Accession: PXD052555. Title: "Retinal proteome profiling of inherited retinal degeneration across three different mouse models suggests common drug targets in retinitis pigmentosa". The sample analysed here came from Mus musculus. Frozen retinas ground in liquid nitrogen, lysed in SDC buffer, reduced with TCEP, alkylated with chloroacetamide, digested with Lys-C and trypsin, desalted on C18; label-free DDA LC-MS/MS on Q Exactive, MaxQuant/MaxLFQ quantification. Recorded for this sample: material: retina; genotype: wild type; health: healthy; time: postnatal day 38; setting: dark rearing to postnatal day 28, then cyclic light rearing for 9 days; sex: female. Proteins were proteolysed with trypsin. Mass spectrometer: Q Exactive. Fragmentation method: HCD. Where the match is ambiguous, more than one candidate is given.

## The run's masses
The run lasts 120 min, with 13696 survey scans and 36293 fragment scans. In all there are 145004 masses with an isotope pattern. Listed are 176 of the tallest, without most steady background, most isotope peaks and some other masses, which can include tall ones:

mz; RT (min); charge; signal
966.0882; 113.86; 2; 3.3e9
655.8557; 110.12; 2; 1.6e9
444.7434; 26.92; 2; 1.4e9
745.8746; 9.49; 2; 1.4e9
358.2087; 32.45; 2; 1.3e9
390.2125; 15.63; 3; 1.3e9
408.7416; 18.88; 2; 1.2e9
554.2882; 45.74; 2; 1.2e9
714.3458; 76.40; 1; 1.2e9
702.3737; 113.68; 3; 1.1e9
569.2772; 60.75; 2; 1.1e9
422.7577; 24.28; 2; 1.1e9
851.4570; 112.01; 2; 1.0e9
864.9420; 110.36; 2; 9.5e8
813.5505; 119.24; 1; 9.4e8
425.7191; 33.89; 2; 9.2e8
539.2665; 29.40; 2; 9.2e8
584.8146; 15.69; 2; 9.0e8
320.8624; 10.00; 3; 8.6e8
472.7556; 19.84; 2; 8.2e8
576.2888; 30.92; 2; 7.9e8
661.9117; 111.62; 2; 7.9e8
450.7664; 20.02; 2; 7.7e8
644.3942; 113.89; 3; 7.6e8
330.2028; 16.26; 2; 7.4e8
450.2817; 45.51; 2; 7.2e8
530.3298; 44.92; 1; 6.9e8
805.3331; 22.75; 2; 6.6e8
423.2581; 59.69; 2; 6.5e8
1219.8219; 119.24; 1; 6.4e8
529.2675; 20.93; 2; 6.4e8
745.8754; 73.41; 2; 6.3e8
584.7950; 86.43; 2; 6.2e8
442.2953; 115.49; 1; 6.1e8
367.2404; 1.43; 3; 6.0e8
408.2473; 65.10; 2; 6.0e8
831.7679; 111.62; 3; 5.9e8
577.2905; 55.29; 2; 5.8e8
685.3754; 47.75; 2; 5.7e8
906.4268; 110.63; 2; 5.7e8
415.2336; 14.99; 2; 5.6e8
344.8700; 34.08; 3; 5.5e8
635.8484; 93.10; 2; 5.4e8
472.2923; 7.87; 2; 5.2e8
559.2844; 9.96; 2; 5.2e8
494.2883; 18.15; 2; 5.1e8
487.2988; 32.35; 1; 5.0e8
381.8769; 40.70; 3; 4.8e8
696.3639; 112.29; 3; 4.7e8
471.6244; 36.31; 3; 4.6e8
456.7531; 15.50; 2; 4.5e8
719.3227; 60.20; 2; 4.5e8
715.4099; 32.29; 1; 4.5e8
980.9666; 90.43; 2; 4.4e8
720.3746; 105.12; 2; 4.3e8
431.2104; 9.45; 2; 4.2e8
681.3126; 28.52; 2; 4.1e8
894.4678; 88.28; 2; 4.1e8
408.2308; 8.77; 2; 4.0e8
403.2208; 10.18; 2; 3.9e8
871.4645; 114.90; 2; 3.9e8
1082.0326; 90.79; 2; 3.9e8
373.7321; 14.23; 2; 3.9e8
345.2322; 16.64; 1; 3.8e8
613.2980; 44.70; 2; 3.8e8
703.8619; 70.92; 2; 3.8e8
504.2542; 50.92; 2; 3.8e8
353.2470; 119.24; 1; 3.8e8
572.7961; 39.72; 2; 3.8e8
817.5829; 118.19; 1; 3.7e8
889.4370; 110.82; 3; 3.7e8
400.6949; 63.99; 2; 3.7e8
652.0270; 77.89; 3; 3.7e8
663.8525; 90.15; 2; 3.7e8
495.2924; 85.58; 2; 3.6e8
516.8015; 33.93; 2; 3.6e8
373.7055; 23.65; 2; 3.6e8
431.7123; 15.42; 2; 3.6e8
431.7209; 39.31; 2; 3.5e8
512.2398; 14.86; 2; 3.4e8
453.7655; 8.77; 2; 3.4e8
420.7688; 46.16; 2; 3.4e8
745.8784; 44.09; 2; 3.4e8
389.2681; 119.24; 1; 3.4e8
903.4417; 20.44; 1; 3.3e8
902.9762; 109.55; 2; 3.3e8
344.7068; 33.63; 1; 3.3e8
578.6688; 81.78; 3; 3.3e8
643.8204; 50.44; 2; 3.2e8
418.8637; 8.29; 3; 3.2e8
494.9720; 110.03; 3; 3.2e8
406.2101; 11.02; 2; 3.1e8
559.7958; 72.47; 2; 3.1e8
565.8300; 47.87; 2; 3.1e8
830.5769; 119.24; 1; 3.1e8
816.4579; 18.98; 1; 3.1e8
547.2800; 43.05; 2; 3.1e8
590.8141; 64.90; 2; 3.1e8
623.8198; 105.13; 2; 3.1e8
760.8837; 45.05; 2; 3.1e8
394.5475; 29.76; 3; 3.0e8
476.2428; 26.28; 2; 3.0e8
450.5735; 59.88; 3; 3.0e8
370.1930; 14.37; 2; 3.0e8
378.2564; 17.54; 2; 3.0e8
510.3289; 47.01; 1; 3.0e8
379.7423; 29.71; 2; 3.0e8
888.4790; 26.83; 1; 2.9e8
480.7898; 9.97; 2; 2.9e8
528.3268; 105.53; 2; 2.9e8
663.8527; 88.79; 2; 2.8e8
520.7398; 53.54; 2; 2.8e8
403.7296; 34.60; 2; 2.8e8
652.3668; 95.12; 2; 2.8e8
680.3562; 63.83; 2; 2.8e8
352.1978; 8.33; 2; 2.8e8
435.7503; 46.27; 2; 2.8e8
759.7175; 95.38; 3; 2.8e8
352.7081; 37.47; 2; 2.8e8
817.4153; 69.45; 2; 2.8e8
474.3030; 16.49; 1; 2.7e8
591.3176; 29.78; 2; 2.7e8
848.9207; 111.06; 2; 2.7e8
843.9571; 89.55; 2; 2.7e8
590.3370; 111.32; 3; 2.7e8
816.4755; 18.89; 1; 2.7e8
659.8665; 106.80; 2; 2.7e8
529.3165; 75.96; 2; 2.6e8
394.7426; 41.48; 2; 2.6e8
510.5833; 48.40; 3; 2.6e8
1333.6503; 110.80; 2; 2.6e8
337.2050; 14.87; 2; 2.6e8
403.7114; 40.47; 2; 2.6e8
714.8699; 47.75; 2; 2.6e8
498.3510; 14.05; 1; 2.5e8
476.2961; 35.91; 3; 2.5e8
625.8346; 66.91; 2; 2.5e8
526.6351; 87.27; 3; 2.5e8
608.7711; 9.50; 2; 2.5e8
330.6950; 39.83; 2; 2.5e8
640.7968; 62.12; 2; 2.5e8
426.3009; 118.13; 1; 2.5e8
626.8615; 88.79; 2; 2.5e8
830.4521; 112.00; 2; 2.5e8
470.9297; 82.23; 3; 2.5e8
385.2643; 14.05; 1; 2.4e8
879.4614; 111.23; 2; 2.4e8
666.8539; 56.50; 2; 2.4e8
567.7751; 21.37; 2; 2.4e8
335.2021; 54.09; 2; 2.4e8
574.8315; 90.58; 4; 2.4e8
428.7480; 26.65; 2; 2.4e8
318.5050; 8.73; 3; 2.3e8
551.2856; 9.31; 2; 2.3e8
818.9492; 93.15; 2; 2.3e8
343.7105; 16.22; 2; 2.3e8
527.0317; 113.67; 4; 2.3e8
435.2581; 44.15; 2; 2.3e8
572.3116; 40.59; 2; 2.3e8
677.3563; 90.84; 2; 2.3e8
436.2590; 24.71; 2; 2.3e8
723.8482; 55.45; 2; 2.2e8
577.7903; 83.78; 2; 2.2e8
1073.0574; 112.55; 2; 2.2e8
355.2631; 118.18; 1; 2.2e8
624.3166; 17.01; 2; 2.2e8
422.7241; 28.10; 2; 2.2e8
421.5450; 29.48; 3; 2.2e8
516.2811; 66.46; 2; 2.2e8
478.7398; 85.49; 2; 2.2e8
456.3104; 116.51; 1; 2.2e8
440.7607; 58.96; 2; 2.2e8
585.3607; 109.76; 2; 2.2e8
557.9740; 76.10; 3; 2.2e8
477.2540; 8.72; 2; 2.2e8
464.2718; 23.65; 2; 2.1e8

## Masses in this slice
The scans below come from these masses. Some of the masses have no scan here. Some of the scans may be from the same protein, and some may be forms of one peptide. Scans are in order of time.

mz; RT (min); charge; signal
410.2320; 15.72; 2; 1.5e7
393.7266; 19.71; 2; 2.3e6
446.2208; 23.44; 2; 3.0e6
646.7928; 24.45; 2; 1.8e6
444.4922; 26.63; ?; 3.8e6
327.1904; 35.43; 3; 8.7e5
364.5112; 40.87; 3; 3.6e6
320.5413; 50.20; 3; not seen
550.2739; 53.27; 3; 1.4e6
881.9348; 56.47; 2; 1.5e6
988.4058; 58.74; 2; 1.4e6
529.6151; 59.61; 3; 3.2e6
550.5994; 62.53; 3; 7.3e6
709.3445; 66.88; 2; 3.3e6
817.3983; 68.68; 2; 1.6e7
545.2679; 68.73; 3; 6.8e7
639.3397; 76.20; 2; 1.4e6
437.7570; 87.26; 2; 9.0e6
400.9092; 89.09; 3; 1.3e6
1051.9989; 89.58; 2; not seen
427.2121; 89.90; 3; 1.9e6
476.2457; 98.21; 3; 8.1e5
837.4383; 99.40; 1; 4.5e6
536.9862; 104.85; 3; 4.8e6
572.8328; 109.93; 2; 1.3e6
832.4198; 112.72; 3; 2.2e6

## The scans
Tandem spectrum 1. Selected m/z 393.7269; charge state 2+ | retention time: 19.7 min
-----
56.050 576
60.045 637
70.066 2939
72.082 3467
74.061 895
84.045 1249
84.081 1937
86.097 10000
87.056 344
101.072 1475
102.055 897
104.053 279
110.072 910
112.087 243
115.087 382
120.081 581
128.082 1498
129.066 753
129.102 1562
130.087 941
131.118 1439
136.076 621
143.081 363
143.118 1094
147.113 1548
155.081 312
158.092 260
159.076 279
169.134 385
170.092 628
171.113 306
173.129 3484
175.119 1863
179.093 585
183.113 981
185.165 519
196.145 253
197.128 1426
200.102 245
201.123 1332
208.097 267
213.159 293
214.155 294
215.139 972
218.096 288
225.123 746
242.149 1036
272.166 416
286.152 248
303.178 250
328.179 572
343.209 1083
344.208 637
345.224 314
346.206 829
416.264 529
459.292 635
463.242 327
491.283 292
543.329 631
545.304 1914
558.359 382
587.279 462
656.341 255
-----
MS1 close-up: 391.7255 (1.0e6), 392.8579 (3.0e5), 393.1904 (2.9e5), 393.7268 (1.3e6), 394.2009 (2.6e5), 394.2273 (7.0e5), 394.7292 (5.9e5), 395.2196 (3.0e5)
Fragment assignments: 175.119 = y1, 345.224 = y3, 545.304 = y5, 242.149 = b2, 158.092 = y1-17, 225.123 = b2-17, 101.072 = a1, 214.155 = a2, 72.082 = Imm-V, 84.045 = Imm-E-18, 86.097 = Imm-L/I, 102.055 = Imm-E, 112.087 = Imm-R-17
Candidate: QIAEAVR
Certainty: 30%
Alternatives: LGAELQR, probability 20%

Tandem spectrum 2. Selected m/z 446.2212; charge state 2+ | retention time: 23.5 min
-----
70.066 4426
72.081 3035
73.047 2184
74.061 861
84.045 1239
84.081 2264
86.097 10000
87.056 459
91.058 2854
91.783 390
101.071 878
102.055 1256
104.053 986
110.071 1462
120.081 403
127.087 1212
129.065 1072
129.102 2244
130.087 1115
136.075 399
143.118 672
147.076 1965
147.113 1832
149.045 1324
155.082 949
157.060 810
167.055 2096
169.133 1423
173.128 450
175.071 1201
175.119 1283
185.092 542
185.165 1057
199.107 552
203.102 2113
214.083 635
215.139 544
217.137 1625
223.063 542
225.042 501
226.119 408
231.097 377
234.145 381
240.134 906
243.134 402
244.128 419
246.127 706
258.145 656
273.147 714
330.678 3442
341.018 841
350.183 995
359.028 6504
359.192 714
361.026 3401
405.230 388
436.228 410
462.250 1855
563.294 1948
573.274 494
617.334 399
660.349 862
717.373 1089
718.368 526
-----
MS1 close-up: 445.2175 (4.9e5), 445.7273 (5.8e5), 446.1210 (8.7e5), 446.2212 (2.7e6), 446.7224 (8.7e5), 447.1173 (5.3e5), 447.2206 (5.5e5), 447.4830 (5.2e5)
Fragment assignments: 175.119 = y1, 405.230 = y3, 462.250 = y4, 563.294 = y5, 660.349 = y6, 330.678 = y6(2+), 717.373 = y7, 359.192 = y7(2+), 175.071 = b2, 273.147 = y5-18(2+), 350.183 = y7-18(2+), 157.060 = b2-18, 214.083 = b3-18, 147.076 = a2, 70.066 = Imm-P, 72.081 = Imm-V, 74.061 = Imm-T, 104.053 = Imm-M
Candidate: SSGPTGMVR
Certainty: 99%

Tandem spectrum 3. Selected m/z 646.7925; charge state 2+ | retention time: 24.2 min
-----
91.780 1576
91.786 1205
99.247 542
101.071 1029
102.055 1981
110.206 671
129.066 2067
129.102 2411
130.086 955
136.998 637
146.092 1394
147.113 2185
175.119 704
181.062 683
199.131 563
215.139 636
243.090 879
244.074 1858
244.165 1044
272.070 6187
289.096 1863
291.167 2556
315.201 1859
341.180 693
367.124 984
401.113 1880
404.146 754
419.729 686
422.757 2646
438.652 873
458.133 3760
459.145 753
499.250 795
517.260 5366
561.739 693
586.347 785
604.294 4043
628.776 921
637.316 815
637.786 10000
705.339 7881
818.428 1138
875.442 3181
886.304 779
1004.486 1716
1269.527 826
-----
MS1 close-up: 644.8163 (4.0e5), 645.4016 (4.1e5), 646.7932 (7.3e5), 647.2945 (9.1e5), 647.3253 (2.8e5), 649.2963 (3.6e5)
Fragment assignments: 147.113 = y1, 291.167 = y3, 517.260 = y5, 604.294 = y6, 705.339 = y7, 818.428 = y8, 875.442 = y9, 1004.486 = y10, 289.096 = b2, 129.102 = y1-18, 130.086 = y1-17, 499.250 = y5-18, 272.070 = b2-17, 401.113 = b3-17, 458.133 = b4-17, 101.071 = a1, 637.786 = parent-18(2+), 215.139 = int IT, 102.055 = Imm-E
Candidate: QC[Carbamidomethyl]EGITSPEGSK
Certainty: 99%

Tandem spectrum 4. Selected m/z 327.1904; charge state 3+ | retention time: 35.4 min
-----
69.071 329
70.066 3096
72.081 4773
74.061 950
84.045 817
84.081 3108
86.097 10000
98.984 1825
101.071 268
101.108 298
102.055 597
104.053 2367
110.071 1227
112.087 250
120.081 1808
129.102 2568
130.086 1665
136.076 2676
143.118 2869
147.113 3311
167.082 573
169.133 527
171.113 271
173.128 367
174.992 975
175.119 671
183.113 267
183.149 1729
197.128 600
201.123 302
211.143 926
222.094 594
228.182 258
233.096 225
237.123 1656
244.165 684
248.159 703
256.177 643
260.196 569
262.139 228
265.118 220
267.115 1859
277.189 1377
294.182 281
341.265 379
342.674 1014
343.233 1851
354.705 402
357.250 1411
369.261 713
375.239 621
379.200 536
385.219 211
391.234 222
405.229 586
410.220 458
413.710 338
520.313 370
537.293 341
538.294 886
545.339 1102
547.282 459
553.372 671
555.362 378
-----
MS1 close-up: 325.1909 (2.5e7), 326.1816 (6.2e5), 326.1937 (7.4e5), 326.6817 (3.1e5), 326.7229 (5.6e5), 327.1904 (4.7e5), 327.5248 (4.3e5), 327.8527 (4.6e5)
Fragment assignments: 147.113 = y1, 74.061 = y1(2+), 545.339 = y4, 354.705 = y5(2+), 405.229 = y6(2+), 171.113 = b2, 129.102 = y1-18, 130.086 = y1-17, 143.118 = a2, 244.165 = a3, 84.045 = Imm-E-18, 84.081 = Imm-K-17, 86.097 = Imm-L/I, 101.108 = Imm-K, 102.055 = Imm-E, 112.087 = Imm-R-17, 136.076 = Imm-Y
Candidate: GLTYLREK
Certainty: 90%

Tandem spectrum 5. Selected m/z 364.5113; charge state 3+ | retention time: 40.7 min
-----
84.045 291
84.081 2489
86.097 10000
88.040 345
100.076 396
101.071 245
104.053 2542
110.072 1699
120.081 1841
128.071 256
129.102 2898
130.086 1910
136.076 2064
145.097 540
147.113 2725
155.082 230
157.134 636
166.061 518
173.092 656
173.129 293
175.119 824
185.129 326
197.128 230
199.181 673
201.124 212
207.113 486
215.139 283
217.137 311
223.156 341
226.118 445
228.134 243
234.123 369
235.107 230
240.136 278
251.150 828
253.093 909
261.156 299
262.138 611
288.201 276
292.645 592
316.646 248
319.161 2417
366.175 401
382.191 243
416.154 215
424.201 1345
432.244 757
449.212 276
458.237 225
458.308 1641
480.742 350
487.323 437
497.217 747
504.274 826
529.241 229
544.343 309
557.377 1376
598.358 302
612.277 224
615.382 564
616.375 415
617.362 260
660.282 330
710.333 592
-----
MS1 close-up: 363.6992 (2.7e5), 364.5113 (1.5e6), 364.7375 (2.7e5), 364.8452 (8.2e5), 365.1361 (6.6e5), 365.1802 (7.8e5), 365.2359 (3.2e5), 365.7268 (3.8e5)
Fragment assignments: 147.113 = y1, 262.138 = y2, 319.161 = y3, 432.244 = y4, 710.333 = y6, 424.201 = y7(2+), 480.742 = y8(2+), 382.191 = b3, 497.217 = b4, 660.282 = b5, 129.102 = y1-18, 130.086 = y1-17, 217.137 = a2, 223.156 = int LH-28, 251.150 = int LH, 253.093 = int HD, 366.175 = int LHD, 416.154 = int HDY, 529.241 = int LHDY, 84.081 = Imm-K-17, 86.097 = Imm-L/I, 88.040 = Imm-D, 104.053 = Imm-M, 110.072 = Imm-H, 136.076 = Imm-Y
Candidate: MLHDYIGDK
Certainty: 99%

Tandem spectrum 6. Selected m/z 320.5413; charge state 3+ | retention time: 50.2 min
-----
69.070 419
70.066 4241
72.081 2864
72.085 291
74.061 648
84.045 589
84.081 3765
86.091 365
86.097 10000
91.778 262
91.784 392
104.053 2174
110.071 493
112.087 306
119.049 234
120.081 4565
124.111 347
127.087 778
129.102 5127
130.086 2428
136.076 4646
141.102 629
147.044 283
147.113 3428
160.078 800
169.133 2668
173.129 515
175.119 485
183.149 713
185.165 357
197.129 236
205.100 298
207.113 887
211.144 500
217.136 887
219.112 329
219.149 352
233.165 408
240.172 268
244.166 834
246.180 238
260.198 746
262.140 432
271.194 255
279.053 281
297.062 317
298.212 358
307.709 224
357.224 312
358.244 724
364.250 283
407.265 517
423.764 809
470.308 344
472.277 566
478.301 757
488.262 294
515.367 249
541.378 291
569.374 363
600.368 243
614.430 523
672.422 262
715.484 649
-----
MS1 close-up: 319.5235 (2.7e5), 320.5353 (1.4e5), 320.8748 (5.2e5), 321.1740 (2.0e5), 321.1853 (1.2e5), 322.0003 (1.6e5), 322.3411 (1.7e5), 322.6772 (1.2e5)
Fragment assignments: 147.113 = y1, 74.061 = y1(2+), 246.180 = y2, 515.367 = y4, 614.430 = y5, 715.484 = y6, 358.244 = y6(2+), 423.764 = y7(2+), 129.102 = y1-18, 130.086 = y1-17, 217.136 = a2, 357.224 = int TVR, 470.308 = int TVRI, 488.262 = int MTVR, 72.081 = Imm-V, 84.081 = Imm-K-17, 86.097 = Imm-L/I, 104.053 = Imm-M, 112.087 = Imm-R-17
Candidate: LMTVRIVK
Certainty: 99%

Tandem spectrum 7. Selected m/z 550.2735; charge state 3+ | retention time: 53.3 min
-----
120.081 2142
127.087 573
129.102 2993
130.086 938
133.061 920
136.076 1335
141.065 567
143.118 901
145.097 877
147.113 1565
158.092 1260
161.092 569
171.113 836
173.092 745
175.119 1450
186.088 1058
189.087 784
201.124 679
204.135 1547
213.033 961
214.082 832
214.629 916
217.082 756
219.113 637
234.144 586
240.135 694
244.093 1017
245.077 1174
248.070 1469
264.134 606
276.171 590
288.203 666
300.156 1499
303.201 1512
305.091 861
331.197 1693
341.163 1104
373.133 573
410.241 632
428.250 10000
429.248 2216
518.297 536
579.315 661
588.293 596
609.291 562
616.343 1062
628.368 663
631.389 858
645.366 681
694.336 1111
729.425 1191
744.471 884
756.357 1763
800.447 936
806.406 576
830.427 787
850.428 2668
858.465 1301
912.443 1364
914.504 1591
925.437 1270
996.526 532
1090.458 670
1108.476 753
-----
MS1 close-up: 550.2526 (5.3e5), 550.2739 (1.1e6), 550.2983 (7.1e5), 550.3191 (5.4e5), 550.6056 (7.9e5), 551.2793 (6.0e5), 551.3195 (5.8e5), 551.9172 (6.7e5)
Fragment assignments: 147.113 = y1, 234.144 = y2, 331.197 = y3, 428.250 = y4, 214.629 = y4(2+), 628.368 = y6, 276.171 = b2, 518.297 = b4, 1108.476 = b10, 129.102 = y1-18, 130.086 = y1-17, 410.241 = y4-18, 1090.458 = b10-18, 120.081 = Imm-F
Candidate: FKLESEDGDSIPPSK
Certainty: 99%

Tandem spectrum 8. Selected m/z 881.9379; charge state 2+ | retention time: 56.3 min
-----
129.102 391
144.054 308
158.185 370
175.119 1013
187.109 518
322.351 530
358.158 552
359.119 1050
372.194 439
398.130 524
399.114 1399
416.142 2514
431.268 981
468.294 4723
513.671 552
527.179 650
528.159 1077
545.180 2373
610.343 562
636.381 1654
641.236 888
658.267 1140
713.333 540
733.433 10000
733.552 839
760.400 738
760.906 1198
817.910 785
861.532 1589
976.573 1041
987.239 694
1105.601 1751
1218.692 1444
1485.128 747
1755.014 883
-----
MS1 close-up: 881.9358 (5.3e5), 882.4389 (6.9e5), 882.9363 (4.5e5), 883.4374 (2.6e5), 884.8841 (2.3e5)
Fragment assignments: 175.119 = y1, 468.294 = y4, 636.381 = y6, 733.433 = y7, 861.532 = y8, 431.268 = y8(2+), 1105.601 = y10, 1218.692 = y11, 359.119 = b3, 416.142 = b4, 545.180 = b5, 658.267 = b6, 398.130 = b4-18, 399.114 = b4-17, 527.179 = b5-18, 528.159 = b5-17, 641.236 = b6-17, 358.158 = int LED
Candidate: [Acetyl]-SDNGELEDKPPAPPVR
Certainty: 99%

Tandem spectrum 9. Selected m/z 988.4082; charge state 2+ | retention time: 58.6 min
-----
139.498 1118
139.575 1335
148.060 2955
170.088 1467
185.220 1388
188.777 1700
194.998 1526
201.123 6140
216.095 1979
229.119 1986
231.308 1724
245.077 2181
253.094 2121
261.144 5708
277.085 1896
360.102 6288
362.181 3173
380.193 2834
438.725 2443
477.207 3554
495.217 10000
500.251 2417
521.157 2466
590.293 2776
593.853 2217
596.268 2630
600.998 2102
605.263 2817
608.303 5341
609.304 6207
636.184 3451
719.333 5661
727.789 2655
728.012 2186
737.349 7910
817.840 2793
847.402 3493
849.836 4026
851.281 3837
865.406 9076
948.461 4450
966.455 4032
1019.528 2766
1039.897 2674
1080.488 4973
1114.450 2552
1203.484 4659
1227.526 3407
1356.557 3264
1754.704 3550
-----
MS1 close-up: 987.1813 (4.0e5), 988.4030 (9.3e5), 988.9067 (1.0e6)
Fragment assignments: 148.060 = y1, 261.144 = y2, 380.193 = b3, 495.217 = b4, 608.303 = b5, 737.349 = b6, 865.406 = b7, 966.455 = b8, 1080.488 = b9, 1227.526 = b10, 1356.557 = b11, 362.181 = b3-18, 477.207 = b4-18, 590.293 = b5-18, 719.333 = b6-18, 847.402 = b7-18, 605.263 = b10-18(2+), 727.789 = b12-17(2+), 849.836 = b14-17(2+), 201.123 = int DL-28, 229.119 = int DL, 245.077 = int ED, 253.094 = int HD, 277.085 = int M[Oxidation]E, 360.102 = int DED, 521.157 = int M[Oxidation]EDE
Candidate: EIHDLEQTNM[Oxidation]EDEDIE
Certainty: 99%

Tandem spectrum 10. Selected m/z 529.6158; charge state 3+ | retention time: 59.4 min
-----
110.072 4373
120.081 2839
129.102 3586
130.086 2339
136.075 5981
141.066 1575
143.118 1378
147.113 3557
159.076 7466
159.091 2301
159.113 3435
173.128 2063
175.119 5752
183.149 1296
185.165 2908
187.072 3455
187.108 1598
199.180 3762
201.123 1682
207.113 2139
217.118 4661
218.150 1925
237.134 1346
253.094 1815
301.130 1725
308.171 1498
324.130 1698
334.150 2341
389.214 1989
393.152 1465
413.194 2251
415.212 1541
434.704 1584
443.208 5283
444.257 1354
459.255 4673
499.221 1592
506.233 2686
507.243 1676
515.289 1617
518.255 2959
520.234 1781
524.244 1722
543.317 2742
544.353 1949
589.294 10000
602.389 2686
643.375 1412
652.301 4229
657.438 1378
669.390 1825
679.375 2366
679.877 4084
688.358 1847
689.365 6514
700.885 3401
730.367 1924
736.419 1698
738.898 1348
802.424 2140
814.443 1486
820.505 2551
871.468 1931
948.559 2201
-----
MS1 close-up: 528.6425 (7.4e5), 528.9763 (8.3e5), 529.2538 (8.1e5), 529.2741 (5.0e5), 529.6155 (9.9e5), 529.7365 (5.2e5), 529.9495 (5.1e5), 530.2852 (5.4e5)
Fragment assignments: 147.113 = y1, 544.353 = y4, 657.438 = y5, 820.505 = y6, 948.559 = y7, 543.317 = y8(2+), 643.375 = y10(2+), 700.885 = y11(2+), 736.419 = y12(2+), 187.072 = b2, 129.102 = y1-18, 130.086 = y1-17, 159.076 = a2, 110.072 = Imm-H, 136.075 = Imm-Y
Candidate: DADSIHQYLLQRK
Certainty: 99%

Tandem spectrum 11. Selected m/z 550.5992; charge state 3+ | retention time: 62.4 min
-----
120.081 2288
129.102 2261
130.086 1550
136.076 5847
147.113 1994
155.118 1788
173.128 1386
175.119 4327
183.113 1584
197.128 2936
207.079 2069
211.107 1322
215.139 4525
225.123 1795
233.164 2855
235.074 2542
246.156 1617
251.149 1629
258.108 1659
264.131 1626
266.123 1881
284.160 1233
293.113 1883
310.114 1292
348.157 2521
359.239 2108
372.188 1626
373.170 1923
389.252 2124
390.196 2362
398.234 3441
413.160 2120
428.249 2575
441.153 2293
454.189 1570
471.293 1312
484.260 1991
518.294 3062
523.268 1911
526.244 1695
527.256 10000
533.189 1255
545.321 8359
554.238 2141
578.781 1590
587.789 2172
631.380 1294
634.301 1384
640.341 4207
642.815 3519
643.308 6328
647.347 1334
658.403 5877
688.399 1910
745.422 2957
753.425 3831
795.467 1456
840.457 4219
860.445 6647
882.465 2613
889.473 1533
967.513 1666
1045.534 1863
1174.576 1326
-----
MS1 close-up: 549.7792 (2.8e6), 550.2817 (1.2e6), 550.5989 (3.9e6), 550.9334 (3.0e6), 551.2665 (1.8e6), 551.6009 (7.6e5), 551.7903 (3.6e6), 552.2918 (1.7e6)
Fragment assignments: 147.113 = y1, 390.196 = y3, 527.256 = y4, 264.131 = y4(2+), 640.341 = y5, 753.425 = y6, 882.465 = y7, 1045.534 = y8, 523.268 = y8(2+), 1174.576 = y9, 587.789 = y9(2+), 235.074 = b2, 348.157 = b3, 129.102 = y1-18, 130.086 = y1-17, 372.188 = y3-18, 373.170 = y3-17, 578.781 = y9-18(2+), 642.815 = y10-18(2+), 643.308 = y10-17(2+), 284.160 = b3-64, 207.079 = a2, 136.076 = Imm-Y
Candidate: M[Oxidation]SIQEYELIHQDK
Certainty: 99%
Likely interfering peptide: MGDHLWIAR [z=2] - 175.119 = y1, 246.156 = y2, 359.239 = y3, 441.153 = b4, 545.321 = y4, 554.238 = b5, 658.403 = y5, 967.513 = y8

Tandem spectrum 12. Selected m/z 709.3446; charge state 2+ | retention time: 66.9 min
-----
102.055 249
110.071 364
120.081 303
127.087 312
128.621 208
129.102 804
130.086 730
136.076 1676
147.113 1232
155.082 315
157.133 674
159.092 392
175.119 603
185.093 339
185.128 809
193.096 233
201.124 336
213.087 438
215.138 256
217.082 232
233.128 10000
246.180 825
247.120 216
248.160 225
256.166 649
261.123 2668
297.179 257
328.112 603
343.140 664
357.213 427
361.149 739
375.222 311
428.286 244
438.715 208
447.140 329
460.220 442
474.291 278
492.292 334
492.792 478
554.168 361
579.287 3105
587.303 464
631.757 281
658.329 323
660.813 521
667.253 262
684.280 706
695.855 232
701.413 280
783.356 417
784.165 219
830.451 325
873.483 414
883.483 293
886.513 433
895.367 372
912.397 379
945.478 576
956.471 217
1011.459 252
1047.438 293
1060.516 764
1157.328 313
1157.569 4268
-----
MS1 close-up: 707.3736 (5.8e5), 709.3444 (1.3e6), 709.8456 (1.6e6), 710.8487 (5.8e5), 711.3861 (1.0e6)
Fragment assignments: 147.113 = y1, 246.180 = y2, 375.222 = y3, 474.291 = y4, 701.413 = y6, 830.451 = y7, 945.478 = y8, 1060.516 = y9, 1157.569 = y10, 579.287 = y10(2+), 660.813 = y11(2+), 261.123 = b2, 129.102 = y1-18, 130.086 = y1-17, 357.213 = y3-18, 233.128 = a2, 185.093 = int PD-28, 213.087 = int PD, 328.112 = int PDD, 684.280 = int PDDENL, 102.055 = Imm-E, 136.076 = Imm-Y
Candidate: PYPDDENLVEVK
Certainty: 99%

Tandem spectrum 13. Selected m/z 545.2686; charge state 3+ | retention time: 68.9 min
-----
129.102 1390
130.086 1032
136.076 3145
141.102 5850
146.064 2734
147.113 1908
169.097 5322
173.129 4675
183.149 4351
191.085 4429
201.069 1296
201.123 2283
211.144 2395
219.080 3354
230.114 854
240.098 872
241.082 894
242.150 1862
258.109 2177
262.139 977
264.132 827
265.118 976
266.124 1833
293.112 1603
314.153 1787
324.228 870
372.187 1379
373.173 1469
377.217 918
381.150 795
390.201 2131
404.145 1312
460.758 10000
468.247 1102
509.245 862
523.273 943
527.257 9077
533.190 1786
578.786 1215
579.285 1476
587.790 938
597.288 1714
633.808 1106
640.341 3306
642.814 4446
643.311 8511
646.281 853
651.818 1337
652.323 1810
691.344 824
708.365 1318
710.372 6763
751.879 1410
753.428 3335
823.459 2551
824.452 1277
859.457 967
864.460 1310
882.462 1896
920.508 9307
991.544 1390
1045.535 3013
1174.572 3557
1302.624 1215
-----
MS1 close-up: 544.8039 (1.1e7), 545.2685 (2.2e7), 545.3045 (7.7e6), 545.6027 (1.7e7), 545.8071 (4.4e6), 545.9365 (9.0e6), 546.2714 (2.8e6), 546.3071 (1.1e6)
Against scan 11, the neutral mass is about 15.99 Da lighter. The peaks in common include scan 11's y4(2+), y5, y6, y7, y8, y8(2+), y9 and y9(2+). Shifted by that mass: scan 11's b2 to 219.080.
Fragment assignments: 147.113 = y1, 262.139 = y2, 390.201 = y3, 527.257 = y4, 264.132 = y4(2+), 640.341 = y5, 753.428 = y6, 377.217 = y6(2+), 882.462 = y7, 1045.535 = y8, 523.273 = y8(2+), 1174.572 = y9, 587.790 = y9(2+), 1302.624 = y10, 651.818 = y10(2+), 708.365 = y11(2+), 751.879 = y12(2+), 219.080 = b2, 129.102 = y1-18, 130.086 = y1-17, 372.187 = y3-18, 373.173 = y3-17, 509.245 = y4-18, 864.460 = y7-18, 578.786 = y9-18(2+), 579.285 = y9-17(2+), 642.814 = y10-18(2+), 643.311 = y10-17(2+), 201.069 = b2-18, 314.153 = b3-18, 191.085 = a2, 173.129 = int SI-28, 201.123 = int SI, 230.114 = int QE-28, 240.098 = int QE-18, 242.150 = int IQ, 258.109 = int QE, 265.118 = int EY-28, 266.124 = int HQ, 293.112 = int EY, 381.150 = int HQD, 136.076 = Imm-Y, 652.323 = y10(2+) M+1
Candidate: MSIQEYELIHQDK
Certainty: 99%

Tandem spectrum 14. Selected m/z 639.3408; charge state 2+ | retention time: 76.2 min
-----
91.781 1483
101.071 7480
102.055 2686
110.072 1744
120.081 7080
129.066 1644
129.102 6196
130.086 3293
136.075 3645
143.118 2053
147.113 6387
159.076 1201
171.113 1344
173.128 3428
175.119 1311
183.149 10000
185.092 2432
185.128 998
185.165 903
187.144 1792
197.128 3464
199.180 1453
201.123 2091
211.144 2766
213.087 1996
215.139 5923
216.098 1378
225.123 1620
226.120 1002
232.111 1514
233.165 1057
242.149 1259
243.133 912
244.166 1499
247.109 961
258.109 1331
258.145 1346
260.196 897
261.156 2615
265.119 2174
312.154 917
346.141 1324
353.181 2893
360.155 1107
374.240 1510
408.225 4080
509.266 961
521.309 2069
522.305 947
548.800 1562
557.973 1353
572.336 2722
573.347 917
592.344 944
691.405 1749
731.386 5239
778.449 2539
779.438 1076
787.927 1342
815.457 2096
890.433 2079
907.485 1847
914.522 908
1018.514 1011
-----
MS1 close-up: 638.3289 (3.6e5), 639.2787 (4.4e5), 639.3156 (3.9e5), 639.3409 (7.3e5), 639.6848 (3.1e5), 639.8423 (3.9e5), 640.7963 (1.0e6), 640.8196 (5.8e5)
Fragment assignments: 147.113 = y1, 261.156 = y2, 408.225 = y3, 521.309 = y4, 691.405 = y6, 778.449 = y7, 907.485 = y8, 243.133 = b2, 129.102 = y1-18, 130.086 = y1-17, 1018.514 = y9-17, 509.266 = y9-18(2+), 225.123 = b2-18, 353.181 = b3-18, 102.055 = a1, 215.139 = a2, 258.145 = int SGL, 101.071 = Imm-Q, 120.081 = Imm-F
Candidate: ELQESGLIFNK
Certainty: 99%

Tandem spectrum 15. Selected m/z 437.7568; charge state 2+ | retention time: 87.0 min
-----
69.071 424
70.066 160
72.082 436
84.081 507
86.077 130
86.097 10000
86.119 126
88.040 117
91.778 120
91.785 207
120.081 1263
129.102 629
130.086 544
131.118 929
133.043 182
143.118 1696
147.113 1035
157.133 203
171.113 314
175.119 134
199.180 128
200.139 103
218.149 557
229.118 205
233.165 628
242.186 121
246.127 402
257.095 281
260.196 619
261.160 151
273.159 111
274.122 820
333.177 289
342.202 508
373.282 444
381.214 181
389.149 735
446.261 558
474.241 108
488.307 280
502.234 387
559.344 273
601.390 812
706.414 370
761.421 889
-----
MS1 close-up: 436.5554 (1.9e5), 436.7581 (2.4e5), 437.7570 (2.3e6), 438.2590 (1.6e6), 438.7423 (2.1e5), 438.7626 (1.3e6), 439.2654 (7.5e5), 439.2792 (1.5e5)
Fragment assignments: 147.113 = y1, 260.196 = y2, 373.282 = y3, 488.307 = y4, 601.390 = y5, 761.421 = y6, 381.214 = y6(2+), 274.122 = b2, 502.234 = b4, 129.102 = y1-18, 130.086 = y1-17, 242.186 = y2-18, 246.127 = a2, 229.118 = int LD, 342.202 = int LDI, 389.149 = int C[Carbamidomethyl]LD, 84.081 = Imm-K-17, 86.097 = Imm-L/I, 88.040 = Imm-D, 133.043 = Imm-C(cam)
Candidate: IC[Carbamidomethyl]LDILK
Certainty: 98%

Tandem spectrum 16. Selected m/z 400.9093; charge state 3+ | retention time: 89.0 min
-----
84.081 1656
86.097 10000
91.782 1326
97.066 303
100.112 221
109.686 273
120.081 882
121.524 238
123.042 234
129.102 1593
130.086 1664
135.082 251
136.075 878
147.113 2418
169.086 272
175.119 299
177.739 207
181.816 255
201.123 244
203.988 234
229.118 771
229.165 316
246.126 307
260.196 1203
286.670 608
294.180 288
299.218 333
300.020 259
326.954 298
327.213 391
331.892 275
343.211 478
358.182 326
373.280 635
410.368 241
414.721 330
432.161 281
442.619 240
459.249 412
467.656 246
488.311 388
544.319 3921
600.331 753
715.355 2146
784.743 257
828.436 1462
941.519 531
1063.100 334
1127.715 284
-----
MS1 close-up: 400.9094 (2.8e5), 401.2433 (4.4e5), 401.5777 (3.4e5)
Against scan 15, the neutral mass is about 326.21 Da heavier. Shared peaks include that scan's y1, y2, y3 and y4. Moved by the same mass, divided by the ion's charge: scan 15's b2 to 600.331 (b5 here), b4 to 828.436 (b7 here), y6(2+) to 544.319 (y9(2+) here).
Fragment assignments: 147.113 = y1, 260.196 = y2, 373.280 = y3, 488.311 = y4, 544.319 = y9(2+), 327.213 = b3, 600.331 = b5, 828.436 = b7, 414.721 = b7(2+), 941.519 = b8, 129.102 = y1-18, 130.086 = y1-17, 299.218 = a3, 201.123 = int LD-28, 229.118 = int LD, 84.081 = Imm-K-17, 86.097 = Imm-L/I
Candidate: LGRIC[Carbamidomethyl]LDILK
Certainty: 99%

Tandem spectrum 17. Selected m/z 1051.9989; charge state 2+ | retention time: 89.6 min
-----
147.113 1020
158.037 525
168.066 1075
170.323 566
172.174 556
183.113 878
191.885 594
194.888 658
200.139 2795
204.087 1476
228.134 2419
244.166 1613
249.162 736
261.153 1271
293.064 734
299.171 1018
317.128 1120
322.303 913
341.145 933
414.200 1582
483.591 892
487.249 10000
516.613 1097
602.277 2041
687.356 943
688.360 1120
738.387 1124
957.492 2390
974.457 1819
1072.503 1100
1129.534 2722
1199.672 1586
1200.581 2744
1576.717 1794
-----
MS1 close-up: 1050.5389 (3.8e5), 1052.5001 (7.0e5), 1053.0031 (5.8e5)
Fragment assignments: 147.113 = y1, 261.153 = y2, 487.249 = y4, 602.277 = y5, 1072.503 = y9, 1129.534 = y10, 1200.581 = y11, 1576.717 = y14, 228.134 = b2, 299.171 = b3, 414.200 = b4, 974.457 = b9, 200.139 = a2, 341.145 = int PEN
Candidate: NIADLM[Oxidation]TQAGVEELDPENK
Certainty: 99%

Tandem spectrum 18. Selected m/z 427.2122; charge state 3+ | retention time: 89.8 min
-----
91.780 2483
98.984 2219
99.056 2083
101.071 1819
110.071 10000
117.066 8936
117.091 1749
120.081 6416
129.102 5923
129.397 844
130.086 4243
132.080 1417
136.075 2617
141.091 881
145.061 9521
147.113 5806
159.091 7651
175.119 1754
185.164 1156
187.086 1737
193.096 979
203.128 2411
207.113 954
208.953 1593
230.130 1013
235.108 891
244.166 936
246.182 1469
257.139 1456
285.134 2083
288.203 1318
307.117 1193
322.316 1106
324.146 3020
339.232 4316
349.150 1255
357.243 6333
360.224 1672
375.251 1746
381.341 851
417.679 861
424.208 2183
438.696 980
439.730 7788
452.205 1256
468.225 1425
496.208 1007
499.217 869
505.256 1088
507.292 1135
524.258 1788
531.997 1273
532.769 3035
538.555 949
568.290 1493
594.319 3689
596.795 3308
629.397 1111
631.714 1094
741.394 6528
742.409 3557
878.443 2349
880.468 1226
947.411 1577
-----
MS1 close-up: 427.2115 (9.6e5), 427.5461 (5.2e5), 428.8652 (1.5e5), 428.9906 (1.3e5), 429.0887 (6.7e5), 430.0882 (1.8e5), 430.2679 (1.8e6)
Fragment assignments: 147.113 = y1, 246.182 = y2, 360.224 = y3, 507.292 = y4, 594.319 = y5, 741.394 = y6, 878.443 = y7, 439.730 = y7(2+), 532.769 = y8(2+), 568.290 = y9(2+), 596.795 = y10(2+), 145.061 = b2, 129.102 = y1-18, 130.086 = y1-17, 524.258 = y8-17(2+), 117.066 = a2, 207.113 = int FS-28, 235.108 = int FS, 257.139 = int HF-28, 285.134 = int HF, 324.146 = int WH, 349.150 = int SFN, 452.205 = int GAWH, 110.071 = Imm-H, 120.081 = Imm-F, 159.091 = Imm-W
Candidate: SGAWHFSFNVK
Certainty: 99%

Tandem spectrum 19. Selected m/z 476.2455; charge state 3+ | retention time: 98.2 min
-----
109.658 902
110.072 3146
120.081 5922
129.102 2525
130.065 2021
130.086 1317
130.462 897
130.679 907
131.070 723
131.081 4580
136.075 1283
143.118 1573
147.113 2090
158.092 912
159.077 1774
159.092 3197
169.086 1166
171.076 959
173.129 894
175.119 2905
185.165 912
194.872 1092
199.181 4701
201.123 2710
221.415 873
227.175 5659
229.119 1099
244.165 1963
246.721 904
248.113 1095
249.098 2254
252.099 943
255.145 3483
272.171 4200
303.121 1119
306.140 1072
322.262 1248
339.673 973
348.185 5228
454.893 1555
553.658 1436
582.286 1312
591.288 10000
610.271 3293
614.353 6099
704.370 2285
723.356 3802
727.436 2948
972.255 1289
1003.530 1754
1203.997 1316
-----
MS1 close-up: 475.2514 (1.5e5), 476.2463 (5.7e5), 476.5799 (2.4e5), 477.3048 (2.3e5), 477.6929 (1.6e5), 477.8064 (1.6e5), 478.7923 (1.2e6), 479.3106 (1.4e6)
Fragment assignments: 175.119 = y1, 272.171 = y2, 591.288 = y5, 704.370 = y6, 1003.530 = y8, 159.077 = b2, 610.271 = b5, 723.356 = b6, 158.092 = y1-17, 255.145 = y2-17, 131.081 = a2, 199.181 = int LL-28, 201.123 = int LD-28, 227.175 = int LL, 229.119 = int LD, 110.072 = Imm-H, 120.081 = Imm-F, 159.092 = Imm-W
Candidate: SAQHWLLDGFPR
Certainty: 99%

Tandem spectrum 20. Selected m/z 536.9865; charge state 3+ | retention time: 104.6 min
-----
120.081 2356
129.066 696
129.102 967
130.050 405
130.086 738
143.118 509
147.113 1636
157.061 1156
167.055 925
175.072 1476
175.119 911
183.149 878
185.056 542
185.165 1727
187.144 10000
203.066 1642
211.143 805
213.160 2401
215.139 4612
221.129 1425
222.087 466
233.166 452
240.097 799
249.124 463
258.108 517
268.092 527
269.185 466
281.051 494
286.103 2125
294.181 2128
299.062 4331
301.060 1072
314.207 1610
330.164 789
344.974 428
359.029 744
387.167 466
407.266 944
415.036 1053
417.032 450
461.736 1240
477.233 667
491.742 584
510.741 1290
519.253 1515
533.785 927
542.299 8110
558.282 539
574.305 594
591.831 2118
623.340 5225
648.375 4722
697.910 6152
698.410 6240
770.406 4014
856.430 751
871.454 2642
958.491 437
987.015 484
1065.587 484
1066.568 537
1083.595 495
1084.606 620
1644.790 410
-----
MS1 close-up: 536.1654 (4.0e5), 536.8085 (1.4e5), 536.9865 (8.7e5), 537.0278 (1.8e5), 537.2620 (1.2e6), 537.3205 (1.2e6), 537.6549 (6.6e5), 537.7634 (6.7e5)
Fragment assignments: nothing assigned
Candidate: unassigned

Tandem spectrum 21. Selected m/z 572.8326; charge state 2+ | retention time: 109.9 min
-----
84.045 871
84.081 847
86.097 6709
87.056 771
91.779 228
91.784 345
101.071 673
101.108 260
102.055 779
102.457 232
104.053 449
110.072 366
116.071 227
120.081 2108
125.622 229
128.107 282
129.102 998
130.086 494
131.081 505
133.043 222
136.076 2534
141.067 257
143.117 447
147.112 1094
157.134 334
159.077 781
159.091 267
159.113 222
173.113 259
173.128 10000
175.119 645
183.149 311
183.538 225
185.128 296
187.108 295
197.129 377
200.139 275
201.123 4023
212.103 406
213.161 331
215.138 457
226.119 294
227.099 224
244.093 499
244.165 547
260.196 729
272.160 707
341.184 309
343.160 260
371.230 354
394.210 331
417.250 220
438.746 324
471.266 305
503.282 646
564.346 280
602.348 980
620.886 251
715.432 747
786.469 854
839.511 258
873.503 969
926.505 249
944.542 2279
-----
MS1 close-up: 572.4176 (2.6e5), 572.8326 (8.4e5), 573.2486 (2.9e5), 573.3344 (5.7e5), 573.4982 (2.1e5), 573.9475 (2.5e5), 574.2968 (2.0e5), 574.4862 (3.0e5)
Fragment assignments: 147.112 = y1, 260.196 = y2, 503.282 = y4, 602.348 = y5, 715.432 = y6, 786.469 = y7, 873.503 = y8, 944.542 = y9, 201.123 = b2, 272.160 = b3, 129.102 = y1-18, 130.086 = y1-17, 371.230 = y3-18, 341.184 = b4-18, 173.128 = a2, 244.165 = a3, 131.081 = int AS-28, 141.067 = int AS-18, 157.134 = int IA-28, 159.077 = int AS, 185.128 = int IA, 213.161 = int IV, 244.093 = int NE, 343.160 = int VNE, 84.045 = Imm-E-18, 84.081 = Imm-K-17, 86.097 = Imm-L/I, 87.056 = Imm-N, 101.108 = Imm-K, 102.055 = Imm-E
Candidate: SIASAIVNELK
Certainty: 99%

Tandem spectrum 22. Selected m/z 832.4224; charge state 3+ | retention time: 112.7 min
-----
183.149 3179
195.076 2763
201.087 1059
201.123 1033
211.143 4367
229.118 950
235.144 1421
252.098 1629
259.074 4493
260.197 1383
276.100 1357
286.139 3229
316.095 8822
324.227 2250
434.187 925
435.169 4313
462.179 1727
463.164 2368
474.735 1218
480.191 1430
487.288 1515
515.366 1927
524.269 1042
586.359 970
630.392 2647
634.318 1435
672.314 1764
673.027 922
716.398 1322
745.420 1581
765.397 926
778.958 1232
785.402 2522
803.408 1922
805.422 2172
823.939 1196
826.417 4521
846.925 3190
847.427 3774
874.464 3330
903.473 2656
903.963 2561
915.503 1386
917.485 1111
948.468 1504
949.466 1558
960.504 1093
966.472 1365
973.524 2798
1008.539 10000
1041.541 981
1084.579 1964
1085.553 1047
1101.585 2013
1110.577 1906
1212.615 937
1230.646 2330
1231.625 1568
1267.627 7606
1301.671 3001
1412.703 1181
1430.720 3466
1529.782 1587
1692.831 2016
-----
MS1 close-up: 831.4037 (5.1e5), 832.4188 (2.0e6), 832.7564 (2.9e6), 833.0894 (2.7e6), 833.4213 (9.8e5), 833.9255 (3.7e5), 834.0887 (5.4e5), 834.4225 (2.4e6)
Fragment assignments: 260.197 = y2, 515.366 = y4, 630.392 = y5, 745.420 = y6, 874.464 = y7, 973.524 = y8, 1101.585 = y9, 1230.646 = y10, 1301.671 = y11, 1430.720 = y12, 1529.782 = y13, 765.397 = y13(2+), 1692.831 = y14, 846.925 = y14(2+), 903.473 = y15(2+), 1008.539 = y17(2+), 1110.577 = y19(2+), 276.100 = b2, 480.191 = b4, 803.408 = b7, 966.472 = b8, 1084.579 = y9-17, 1212.615 = y10-18, 1412.703 = y12-18, 259.074 = b2-17, 316.095 = b3-17, 462.179 = b4-18, 463.164 = b4-17, 672.314 = b6-18, 785.402 = b7-18, 948.468 = b8-18, 949.466 = b8-17, 826.417 = parent-18(3+), 183.149 = int PL-28, 201.087 = int EA, 201.123 = int VE-28, 211.143 = int PL, 229.118 = int VE, 324.227 = int PLI, 487.288 = int PLIY, 586.359 = int PLIYV, 847.427 = y14(2+) M+1
Candidate: QM[Oxidation]GFPLIYVEAEQVEDDRVLK
Certainty: 99%

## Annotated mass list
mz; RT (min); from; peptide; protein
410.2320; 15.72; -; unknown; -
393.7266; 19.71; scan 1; QIAEAVR (only a guess); Mfn2 (or a close relative), if the peptide is right
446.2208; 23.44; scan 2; SSGPTGMVR; Amer2
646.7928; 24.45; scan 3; QC[Carbamidomethyl]EGITSPEGSK; Ppme1
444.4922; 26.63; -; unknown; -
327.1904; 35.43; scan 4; GLTYLREK; Map2k1
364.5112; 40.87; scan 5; MLHDYIGDK; Npepps
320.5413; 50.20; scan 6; LMTVRIVK; Rps5
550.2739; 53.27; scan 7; FKLESEDGDSIPPSK; Pdc
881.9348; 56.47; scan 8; [Acetyl]-SDNGELEDKPPAPPVR; Pak2
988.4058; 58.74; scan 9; EIHDLEQTNM[Oxidation]EDEDIE; Pdc
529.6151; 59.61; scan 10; DADSIHQYLLQRK; Npepps
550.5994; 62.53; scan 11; M[Oxidation]SIQEYELIHQDK; Pdc
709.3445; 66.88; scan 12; PYPDDENLVEVK; Npepps
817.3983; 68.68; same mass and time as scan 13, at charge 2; MSIQEYELIHQDK; Pdc
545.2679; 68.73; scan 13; MSIQEYELIHQDK; Pdc
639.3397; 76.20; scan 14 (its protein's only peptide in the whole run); ELQESGLIFNK; Surf6 (rests on one peptide)
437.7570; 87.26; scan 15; IC[Carbamidomethyl]LDILK; Ube2n (or a close relative)
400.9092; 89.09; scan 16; LGRIC[Carbamidomethyl]LDILK; Ube2n
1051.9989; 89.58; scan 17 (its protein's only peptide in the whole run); NIADLM[Oxidation]TQAGVEELDPENK; Hsbp1 (rests on one peptide)
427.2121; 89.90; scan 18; SGAWHFSFNVK; Epb41l3
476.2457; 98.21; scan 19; SAQHWLLDGFPR; Ak4
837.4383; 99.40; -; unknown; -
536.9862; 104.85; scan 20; unknown; -
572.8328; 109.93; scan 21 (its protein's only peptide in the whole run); SIASAIVNELK; Birc6 (rests on one peptide)
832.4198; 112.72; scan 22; QM[Oxidation]GFPLIYVEAEQVEDDRVLK; Npepps

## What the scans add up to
- Scans 5, 10, 12 and 22: 4 peptides of Puromycin-sensitive aminopeptidase (Npepps, Q11011). These scans cover residues 224-235, 448-456, 501-521 and 902-914 of its 920 residues.
- Scans 7, 9, 11 and 13: 3 peptides of Phosducin (Pdc, Q9QW08). These scans cover residues 32-46, 70-82 and 229-244 of its 244 residues.
- Scans 15 and 16: 2 peptides of Ubiquitin-conjugating enzyme E2 N (Ube2n, P61089). These scans cover residues 83-92 of its 152 residues. 1 of the peptides could also come from a close relative.